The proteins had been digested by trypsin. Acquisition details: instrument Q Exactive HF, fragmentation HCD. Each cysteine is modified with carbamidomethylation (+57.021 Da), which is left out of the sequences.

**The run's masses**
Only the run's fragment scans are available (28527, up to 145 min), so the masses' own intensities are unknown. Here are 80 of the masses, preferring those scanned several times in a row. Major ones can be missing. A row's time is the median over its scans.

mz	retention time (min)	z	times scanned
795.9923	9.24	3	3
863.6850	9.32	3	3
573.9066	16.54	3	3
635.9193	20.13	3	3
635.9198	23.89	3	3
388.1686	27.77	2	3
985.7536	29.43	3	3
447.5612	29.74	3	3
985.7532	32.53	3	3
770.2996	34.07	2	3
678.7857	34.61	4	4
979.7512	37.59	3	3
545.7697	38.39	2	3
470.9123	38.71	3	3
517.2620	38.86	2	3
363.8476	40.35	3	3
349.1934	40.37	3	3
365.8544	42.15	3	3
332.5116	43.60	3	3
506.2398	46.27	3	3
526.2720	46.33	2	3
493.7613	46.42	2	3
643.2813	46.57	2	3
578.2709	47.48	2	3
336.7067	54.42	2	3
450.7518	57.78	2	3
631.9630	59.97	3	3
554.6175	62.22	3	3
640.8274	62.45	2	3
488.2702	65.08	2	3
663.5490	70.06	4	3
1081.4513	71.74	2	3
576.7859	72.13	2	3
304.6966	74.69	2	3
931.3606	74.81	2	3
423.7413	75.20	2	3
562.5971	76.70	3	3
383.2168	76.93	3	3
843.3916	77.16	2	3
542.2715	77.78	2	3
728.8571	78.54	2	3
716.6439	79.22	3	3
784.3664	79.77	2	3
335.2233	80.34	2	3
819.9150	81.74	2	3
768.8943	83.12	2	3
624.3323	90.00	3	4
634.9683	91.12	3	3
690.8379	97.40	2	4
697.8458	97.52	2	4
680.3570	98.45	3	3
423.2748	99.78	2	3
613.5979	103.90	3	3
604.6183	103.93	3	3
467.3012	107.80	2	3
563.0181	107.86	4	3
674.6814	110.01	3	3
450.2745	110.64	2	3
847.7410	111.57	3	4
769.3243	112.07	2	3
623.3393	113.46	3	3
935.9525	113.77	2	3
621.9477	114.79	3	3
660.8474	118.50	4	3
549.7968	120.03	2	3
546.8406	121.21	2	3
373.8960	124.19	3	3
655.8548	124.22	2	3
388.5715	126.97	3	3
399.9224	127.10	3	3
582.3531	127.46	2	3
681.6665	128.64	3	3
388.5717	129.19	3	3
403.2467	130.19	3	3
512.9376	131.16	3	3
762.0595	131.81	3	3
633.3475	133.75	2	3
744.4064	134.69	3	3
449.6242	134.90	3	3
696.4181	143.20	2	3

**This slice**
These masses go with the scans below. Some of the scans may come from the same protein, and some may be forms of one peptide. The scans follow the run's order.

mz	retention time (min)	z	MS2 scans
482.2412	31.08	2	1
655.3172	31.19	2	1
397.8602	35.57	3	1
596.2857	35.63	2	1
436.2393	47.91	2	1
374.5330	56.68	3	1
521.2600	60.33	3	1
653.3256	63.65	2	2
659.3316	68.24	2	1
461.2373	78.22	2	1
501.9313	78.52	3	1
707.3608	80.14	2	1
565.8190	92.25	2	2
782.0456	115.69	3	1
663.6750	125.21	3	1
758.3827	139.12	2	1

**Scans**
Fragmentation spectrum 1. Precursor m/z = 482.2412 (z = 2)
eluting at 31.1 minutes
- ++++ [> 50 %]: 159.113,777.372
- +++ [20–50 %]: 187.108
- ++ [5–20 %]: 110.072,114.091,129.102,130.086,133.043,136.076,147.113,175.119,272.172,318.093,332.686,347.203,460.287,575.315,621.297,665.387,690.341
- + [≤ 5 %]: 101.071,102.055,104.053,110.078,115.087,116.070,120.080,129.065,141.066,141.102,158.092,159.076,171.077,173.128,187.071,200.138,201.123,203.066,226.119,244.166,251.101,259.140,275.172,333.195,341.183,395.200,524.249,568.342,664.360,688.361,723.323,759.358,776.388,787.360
Interpretation: SVSDDIATR
Conf.: 99%
Fragment assignments: 175.119 (y1), 347.203 (y3), 460.287 (y4), 575.315 (y5), 690.341 (y6), 777.372 (y7), 187.108 (b2), 158.092 (y1-NH3), 259.140 (y2-NH3), 759.358 (y7-H2O), 159.113 (a2), 203.066 (SD internal), 318.093 (SDD internal)

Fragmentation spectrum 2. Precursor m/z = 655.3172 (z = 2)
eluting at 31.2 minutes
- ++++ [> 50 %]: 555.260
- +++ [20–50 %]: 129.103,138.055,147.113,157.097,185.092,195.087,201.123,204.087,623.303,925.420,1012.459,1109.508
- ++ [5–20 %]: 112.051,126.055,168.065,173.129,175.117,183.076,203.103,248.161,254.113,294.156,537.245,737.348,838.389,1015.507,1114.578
Interpretation: ISPSSTNPDYTK
Conf.: 99%
Fragment assignments: 147.113 (y1), 248.161 (y2), 623.303 (y5), 737.348 (y6), 838.389 (y7), 925.420 (y8), 1012.459 (y9), 1109.508 (y10), 555.260 (y10++), 201.123 (b2), 129.103 (y1-H2O), 173.129 (a2), 157.097 (SP-CO internal), 185.092 (SP internal)

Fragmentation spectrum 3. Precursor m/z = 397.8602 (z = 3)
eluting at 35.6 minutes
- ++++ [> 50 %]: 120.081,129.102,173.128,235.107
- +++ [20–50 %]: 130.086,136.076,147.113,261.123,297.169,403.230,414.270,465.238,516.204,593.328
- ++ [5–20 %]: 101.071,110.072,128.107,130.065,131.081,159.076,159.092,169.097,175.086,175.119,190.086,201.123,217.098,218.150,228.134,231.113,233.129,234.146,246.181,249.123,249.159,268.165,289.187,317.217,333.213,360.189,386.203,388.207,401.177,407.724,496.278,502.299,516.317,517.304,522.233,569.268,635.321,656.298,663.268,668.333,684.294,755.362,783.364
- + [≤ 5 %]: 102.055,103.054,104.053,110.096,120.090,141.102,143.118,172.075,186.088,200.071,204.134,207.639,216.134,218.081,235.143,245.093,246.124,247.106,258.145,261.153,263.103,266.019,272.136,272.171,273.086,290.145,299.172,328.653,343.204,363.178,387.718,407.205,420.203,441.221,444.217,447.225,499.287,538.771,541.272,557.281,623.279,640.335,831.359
Interpretation: DFDERDPAVK
Conf.: 99%
Fragment assignments: 147.113 (y1), 246.181 (y2), 317.217 (y3), 414.270 (y4), 207.639 (y4++), 343.204 (y6++), 407.724 (y7++), 465.238 (y8++), 538.771 (y9++), 263.103 (b2), 663.268 (b5), 129.102 (y1-H2O), 130.086 (y1-NH3), 245.093 (b2-H2O), 235.107 (a2), 268.165 (PAV internal), 401.177 (DER internal), 516.204 (DERD internal), 102.055 (immonium E), 120.081 (immonium F)

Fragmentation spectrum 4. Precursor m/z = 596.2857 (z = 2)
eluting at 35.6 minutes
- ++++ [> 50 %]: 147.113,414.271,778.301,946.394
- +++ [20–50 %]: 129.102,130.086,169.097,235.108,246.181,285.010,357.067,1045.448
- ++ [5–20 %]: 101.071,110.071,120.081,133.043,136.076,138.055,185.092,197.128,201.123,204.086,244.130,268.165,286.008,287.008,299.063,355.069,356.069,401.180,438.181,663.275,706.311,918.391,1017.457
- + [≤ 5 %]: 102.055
The same neutral mass as scan 3, at another charge and at about the same time. Shared peaks include that scan's b5, y1, y2 and y4.
Interpretation: DFDERDPAVK
Conf.: 95%
Fragment assignments: 147.113 (y1), 246.181 (y2), 414.271 (y4), 663.275 (b5), 778.301 (b6), 438.181 (b7++), 946.394 (b8), 1045.448 (b9), 129.102 (y1-H2O), 130.086 (y1-NH3), 235.108 (a2), 918.391 (a8), 1017.457 (a9), 169.097 (PA internal), 268.165 (PAV internal), 401.180 (DER internal), 102.055 (immonium E), 120.081 (immonium F)

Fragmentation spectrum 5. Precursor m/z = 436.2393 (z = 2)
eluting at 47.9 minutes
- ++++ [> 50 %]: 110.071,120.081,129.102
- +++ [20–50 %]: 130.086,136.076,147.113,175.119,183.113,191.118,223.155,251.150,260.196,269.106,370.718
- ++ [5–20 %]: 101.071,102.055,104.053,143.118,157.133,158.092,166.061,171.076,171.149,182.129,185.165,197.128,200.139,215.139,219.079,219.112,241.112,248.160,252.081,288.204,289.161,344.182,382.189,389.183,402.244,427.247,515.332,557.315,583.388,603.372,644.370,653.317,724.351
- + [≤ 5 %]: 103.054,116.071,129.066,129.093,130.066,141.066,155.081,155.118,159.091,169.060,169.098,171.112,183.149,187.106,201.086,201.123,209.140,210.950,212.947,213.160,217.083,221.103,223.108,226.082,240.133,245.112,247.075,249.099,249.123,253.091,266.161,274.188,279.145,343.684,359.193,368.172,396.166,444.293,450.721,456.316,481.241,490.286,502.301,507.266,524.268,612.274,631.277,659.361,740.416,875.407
Interpretation: MHLTELK
Conf.: 95%
Fragment assignments: 147.113 (y1), 260.196 (y2), 490.286 (y4), 603.372 (y5), 370.718 (y6++), 269.106 (b2), 382.189 (b3), 612.274 (b5), 129.102 (y1-H2O), 130.086 (y1-NH3), 241.112 (a2), 344.182 (LTE internal), 481.241 (HLTE internal), 102.055 (immonium E), 104.053 (immonium M), 110.071 (immonium H)

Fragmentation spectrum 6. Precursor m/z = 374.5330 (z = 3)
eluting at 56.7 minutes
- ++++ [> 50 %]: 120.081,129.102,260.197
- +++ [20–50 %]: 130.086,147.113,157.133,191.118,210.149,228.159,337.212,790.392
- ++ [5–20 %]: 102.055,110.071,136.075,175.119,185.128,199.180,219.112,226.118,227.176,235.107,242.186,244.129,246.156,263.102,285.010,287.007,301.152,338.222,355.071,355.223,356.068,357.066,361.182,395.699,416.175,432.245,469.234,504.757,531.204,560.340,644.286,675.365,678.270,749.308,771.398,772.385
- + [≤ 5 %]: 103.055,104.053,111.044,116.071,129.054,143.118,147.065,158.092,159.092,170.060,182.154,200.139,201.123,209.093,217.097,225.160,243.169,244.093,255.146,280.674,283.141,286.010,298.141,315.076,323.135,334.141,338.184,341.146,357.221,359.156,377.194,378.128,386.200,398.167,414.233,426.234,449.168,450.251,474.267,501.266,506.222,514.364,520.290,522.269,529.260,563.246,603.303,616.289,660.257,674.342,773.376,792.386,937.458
Interpretation: IAFDDKGDLK
Conf.: 99%
Fragment assignments: 147.113 (y1), 260.197 (y2), 432.245 (y4), 560.340 (y5), 280.674 (y5++), 675.365 (y6), 338.184 (y6++), 790.392 (y7), 395.699 (y7++), 937.458 (y8), 469.234 (y8++), 504.757 (y9++), 185.128 (b2), 129.102 (y1-H2O), 130.086 (y1-NH3), 242.186 (y2-H2O), 243.169 (y2-NH3), 414.233 (y4-H2O), 772.385 (y7-H2O), 773.376 (y7-NH3), 157.133 (a2), 191.118 (AF-CO internal), 219.112 (AF internal), 235.107 (FD-CO internal), 244.129 (DK internal), 263.102 (FD internal), 301.152 (DKG internal), 334.141 (AFD internal), 359.156 (DDK internal), 378.128 (FDD internal), 416.175 (DDKG internal), 449.168 (AFDD internal), 506.222 (FDDK internal), 120.081 (immonium F)

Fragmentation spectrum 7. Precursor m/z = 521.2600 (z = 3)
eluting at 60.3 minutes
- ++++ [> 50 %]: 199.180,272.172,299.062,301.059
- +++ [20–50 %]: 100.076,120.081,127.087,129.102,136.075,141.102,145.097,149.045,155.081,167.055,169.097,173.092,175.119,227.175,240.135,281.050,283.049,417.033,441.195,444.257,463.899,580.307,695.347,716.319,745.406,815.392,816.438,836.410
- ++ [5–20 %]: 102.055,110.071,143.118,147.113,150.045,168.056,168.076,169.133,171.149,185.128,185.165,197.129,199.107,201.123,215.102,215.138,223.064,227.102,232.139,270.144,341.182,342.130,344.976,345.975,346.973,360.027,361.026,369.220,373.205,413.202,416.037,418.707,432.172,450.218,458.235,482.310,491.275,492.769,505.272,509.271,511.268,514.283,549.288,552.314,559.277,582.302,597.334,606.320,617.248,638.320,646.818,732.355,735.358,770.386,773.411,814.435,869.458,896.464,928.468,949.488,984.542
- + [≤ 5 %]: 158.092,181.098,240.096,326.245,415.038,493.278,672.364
Interpretation: ATPEDVITESDKTR
Conf.: 90%
Fragment assignments: 175.119 (y1), 606.320 (y5), 735.358 (y6), 836.410 (y7), 418.707 (y7++), 949.488 (y8), 582.302 (y10++), 646.818 (y11++), 695.347 (y12++), 463.899 (y12+++), 173.092 (b2), 270.144 (b3), 158.092 (y1-NH3), 155.081 (b2-H2O), 145.097 (a2), 102.055 (immonium E)

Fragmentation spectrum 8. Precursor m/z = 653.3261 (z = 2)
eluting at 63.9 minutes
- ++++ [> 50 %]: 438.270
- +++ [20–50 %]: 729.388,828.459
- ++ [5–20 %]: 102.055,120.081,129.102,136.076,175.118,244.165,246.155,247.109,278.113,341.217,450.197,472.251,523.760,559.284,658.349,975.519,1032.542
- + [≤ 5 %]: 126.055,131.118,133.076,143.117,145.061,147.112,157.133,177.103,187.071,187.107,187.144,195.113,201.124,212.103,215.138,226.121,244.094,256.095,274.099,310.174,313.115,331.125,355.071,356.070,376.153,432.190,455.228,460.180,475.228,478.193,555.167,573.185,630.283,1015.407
Interpretation: SGEGFVAVSPEAR
Conf.: 99%
Fragment assignments: 175.118 (y1), 246.155 (y2), 472.251 (y4), 559.284 (y5), 658.349 (y6), 729.388 (y7), 828.459 (y8), 975.519 (y9), 1032.542 (y10), 145.061 (b2), 274.099 (b3), 331.125 (b4), 478.193 (b5), 455.228 (y4-NH3), 256.095 (b3-H2O), 313.115 (b4-H2O), 460.180 (b5-H2O), 630.283 (b7-H2O), 450.197 (a5), 244.094 (GEG internal), 102.055 (immonium E), 120.081 (immonium F)

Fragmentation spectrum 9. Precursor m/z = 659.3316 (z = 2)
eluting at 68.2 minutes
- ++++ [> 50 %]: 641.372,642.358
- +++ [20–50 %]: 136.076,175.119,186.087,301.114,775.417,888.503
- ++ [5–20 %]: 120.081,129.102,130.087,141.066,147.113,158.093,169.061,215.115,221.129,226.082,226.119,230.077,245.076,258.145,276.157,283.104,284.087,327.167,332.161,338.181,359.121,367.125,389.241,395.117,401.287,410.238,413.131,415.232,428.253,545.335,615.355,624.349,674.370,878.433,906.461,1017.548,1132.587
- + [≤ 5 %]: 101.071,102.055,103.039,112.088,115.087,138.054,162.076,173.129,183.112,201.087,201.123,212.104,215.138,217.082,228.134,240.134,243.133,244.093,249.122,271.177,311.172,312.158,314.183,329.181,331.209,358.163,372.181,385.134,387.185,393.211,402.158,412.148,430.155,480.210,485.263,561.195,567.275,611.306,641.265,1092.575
Interpretation: ANDELTEGVLEK
Conf.: 99%
Fragment assignments: 147.113 (y1), 276.157 (y2), 389.241 (y3), 545.335 (y5), 674.370 (y6), 775.417 (y7), 888.503 (y8), 1017.548 (y9), 1132.587 (y10), 186.087 (b2), 301.114 (b3), 430.155 (b4), 129.102 (y1-H2O), 130.087 (y1-NH3), 258.145 (y2-H2O), 329.181 (y6-NH3++), 169.061 (b2-NH3), 283.104 (b3-H2O), 284.087 (b3-NH3), 412.148 (b4-H2O), 413.131 (b4-NH3), 158.093 (a2), 358.163 (DEL internal), 359.121 (NDE internal), 387.185 (TEGV internal), 102.055 (immonium E)

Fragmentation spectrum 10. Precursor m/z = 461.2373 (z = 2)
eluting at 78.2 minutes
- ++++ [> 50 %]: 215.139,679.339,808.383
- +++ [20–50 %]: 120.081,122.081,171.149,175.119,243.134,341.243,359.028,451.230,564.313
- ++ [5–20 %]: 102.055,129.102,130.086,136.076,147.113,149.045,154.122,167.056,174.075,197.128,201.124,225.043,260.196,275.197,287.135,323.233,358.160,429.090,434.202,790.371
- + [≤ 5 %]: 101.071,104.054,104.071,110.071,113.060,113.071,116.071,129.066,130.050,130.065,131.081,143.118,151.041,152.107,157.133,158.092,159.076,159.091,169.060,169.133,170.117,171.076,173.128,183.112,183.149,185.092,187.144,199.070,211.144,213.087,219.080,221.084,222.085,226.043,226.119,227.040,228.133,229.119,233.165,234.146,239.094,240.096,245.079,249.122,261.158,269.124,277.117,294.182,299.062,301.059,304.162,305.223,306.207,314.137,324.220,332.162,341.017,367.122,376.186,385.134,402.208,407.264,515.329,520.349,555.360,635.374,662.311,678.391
Interpretation: LEDLFER
Conf.: 98%
Fragment assignments: 175.119 (y1), 304.162 (y2), 451.230 (y3), 564.313 (y4), 679.339 (y5), 808.383 (y6), 243.134 (b2), 358.160 (b3), 158.092 (y1-NH3), 287.135 (y2-NH3), 434.202 (y3-NH3), 662.311 (y5-NH3), 790.371 (y6-H2O), 215.139 (a2), 201.124 (DL-CO internal), 229.119 (DL internal), 233.165 (LF-CO internal), 245.079 (ED internal), 249.122 (FE-CO internal), 261.158 (LF internal), 277.117 (FE internal), 376.186 (DLF internal), 102.055 (immonium E), 120.081 (immonium F)

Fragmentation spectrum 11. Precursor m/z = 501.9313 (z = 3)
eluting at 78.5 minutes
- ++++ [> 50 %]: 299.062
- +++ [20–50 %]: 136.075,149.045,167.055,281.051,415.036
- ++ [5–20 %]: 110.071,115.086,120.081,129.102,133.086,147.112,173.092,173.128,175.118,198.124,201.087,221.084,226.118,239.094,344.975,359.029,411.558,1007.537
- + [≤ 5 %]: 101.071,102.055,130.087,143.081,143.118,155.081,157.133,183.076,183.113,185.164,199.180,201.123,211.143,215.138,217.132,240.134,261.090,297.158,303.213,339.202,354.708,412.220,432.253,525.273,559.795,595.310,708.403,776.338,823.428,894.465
Interpretation: EAAPQIADLYEKR
Conf.: 99%
Fragment assignments: 175.118 (y1), 303.213 (y2), 432.253 (y3), 595.310 (y4), 708.403 (y5), 354.708 (y5++), 823.428 (y6), 412.220 (y6++), 894.465 (y7), 1007.537 (y8), 411.558 (y10+++), 201.087 (b2), 559.795 (y9-NH3++), 183.076 (b2-H2O), 102.055 (a1), 173.092 (a2), 101.071 (immonium Q), 136.075 (immonium Y)

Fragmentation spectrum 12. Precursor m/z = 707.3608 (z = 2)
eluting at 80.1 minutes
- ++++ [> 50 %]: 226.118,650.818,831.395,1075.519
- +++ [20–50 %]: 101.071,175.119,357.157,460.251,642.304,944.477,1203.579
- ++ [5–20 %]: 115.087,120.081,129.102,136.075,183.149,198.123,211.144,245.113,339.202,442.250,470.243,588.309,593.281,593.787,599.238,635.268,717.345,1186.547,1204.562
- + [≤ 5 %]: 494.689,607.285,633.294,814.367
Interpretation: IPQMLNEQGLDR
Conf.: 99%
Fragment assignments: 175.119 (y1), 460.251 (y4), 588.309 (y5), 717.345 (y6), 831.395 (y7), 944.477 (y8), 1075.519 (y9), 1203.579 (y10), 650.818 (y11++), 211.144 (b2), 339.202 (b3), 470.243 (b4), 814.367 (y7-NH3), 1186.547 (y10-NH3), 642.304 (y11-NH3++), 183.149 (a2), 442.250 (a4), 198.123 (PQ-CO internal), 226.118 (PQ internal), 357.157 (PQM internal), 101.071 (immonium Q)

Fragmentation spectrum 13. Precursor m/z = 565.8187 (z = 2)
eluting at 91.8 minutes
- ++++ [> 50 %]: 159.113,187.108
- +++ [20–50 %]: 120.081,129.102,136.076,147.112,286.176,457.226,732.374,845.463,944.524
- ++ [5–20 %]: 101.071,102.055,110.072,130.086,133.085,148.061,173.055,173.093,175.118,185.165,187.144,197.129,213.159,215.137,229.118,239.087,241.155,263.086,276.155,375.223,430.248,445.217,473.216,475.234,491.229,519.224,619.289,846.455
Interpretation: SVVLLDEVEK
Conf.: 99%
Fragment assignments: 147.112 (y1), 276.155 (y2), 375.223 (y3), 619.289 (y5), 732.374 (y6), 845.463 (y7), 944.524 (y8), 187.108 (b2), 286.176 (b3), 129.102 (y1-H2O), 130.086 (y1-NH3), 159.113 (a2), 185.165 (VL-CO internal), 213.159 (VL internal), 229.118 (LD internal), 457.226 (LDEV internal), 102.055 (immonium E)

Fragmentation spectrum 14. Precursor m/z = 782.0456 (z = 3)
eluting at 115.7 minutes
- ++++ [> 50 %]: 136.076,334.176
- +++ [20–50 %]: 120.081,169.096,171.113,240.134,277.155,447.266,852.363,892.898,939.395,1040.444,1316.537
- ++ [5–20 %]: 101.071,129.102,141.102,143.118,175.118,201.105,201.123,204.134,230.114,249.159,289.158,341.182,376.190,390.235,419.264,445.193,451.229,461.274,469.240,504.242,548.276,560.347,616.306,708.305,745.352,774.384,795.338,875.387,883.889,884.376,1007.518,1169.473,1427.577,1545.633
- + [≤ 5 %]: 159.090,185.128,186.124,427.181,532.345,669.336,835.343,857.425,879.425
Interpretation: AVYLLPAATQFETSGSCTASNR
Conf.: 99%
Fragment assignments: 175.118 (y1), 289.158 (y2), 376.190 (y3), 548.276 (y5), 708.305 (y6), 795.338 (y7), 852.363 (y8), 939.395 (y9), 1040.444 (y10), 1169.473 (y11), 1316.537 (y12), 1545.633 (y14), 892.898 (y17++), 171.113 (b2), 334.176 (b3), 447.266 (b4), 560.347 (b5), 835.343 (y8-NH3), 1427.577 (y13-NH3), 883.889 (y17-H2O++), 884.376 (y17-NH3++), 143.118 (a2), 419.264 (a4), 532.345 (a5), 141.102 (PA-CO internal), 169.096 (PA internal), 230.114 (TQ internal), 240.134 (PAA internal), 249.159 (YL-CO internal), 277.155 (YL internal), 341.182 (PAAT internal), 390.235 (YLL internal), 469.240 (PAATQ internal), 616.306 (PAATQF internal), 101.071 (immonium Q), 120.081 (immonium F), 136.076 (immonium Y)
Apparently also in the isolation window: DLDTLKDFIGENGK (2+), giving 204.134 (y2), 445.193 (b4), 504.242 (y5), 879.425 (y8), 1007.518 (y9)

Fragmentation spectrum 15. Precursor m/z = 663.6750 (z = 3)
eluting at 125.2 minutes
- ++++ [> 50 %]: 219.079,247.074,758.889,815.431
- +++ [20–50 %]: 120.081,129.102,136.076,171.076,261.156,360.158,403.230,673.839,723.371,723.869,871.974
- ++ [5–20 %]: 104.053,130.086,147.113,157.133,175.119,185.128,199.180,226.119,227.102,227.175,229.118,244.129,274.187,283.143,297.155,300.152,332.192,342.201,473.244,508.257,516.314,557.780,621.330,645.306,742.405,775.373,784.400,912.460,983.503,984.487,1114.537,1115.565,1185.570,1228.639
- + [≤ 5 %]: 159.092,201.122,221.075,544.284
Interpretation: DMLLAVGDRFEPEIAANK
Conf.: 99%
Fragment assignments: 147.113 (y1), 261.156 (y2), 332.192 (y3), 403.230 (y4), 516.314 (y5), 742.405 (y7), 673.839 (y12++), 723.371 (y13++), 758.889 (y14++), 815.431 (y15++), 871.974 (y16++), 247.074 (b2), 360.158 (b3), 473.244 (b4), 544.284 (b5), 129.102 (y1-H2O), 130.086 (y1-NH3), 244.129 (y2-NH3), 219.079 (a2), 157.133 (LA-CO internal), 185.128 (LA internal), 199.180 (LL-CO internal), 227.102 (EP internal), 227.175 (LL internal), 104.053 (immonium M), 120.081 (immonium F), 723.869 (y13++ isotope)

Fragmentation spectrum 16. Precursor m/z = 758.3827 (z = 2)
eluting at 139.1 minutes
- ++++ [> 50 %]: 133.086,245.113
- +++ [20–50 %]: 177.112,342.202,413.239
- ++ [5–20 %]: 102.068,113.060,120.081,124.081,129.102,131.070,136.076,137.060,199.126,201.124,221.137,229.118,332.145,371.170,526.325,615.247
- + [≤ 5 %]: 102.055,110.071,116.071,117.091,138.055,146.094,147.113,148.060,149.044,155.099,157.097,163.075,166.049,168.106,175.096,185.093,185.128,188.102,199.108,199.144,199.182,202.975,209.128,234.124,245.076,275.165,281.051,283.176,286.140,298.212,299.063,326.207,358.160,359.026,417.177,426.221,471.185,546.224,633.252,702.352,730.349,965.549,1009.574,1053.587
Interpretation: DIIAILGMDELSPE
Conf.: 99%
Fragment assignments: 148.060 (y1), 245.113 (y2), 332.145 (y3), 229.118 (b2), 342.202 (b3), 413.239 (b4), 526.325 (b5), 201.124 (a2), 157.097 (SP-CO internal), 185.093 (SP internal), 185.128 (IA internal), 245.076 (DE internal), 298.212 (IIA internal), 358.160 (DEL internal), 417.177 (LGMD internal), 102.055 (immonium E)

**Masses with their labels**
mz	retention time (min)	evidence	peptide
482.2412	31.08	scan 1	SVSDDIATR
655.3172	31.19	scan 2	ISPSSTNPDYTK
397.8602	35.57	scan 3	DFDERDPAVK
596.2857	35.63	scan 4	DFDERDPAVK
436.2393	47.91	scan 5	MHLTELK
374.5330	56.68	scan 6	IAFDDKGDLK
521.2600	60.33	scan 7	ATPEDVITESDKTR
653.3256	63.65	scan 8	SGEGFVAVSPEAR
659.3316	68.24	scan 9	ANDELTEGVLEK
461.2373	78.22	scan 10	LEDLFER
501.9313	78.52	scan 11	EAAPQIADLYEKR
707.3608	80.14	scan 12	IPQMLNEQGLDR
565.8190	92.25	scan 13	SVVLLDEVEK
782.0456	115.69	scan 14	AVYLLPAATQFETSGSCTASNR
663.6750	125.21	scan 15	DMLLAVGDRFEPEIAANK
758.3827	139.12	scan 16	DIIAILGMDELSPE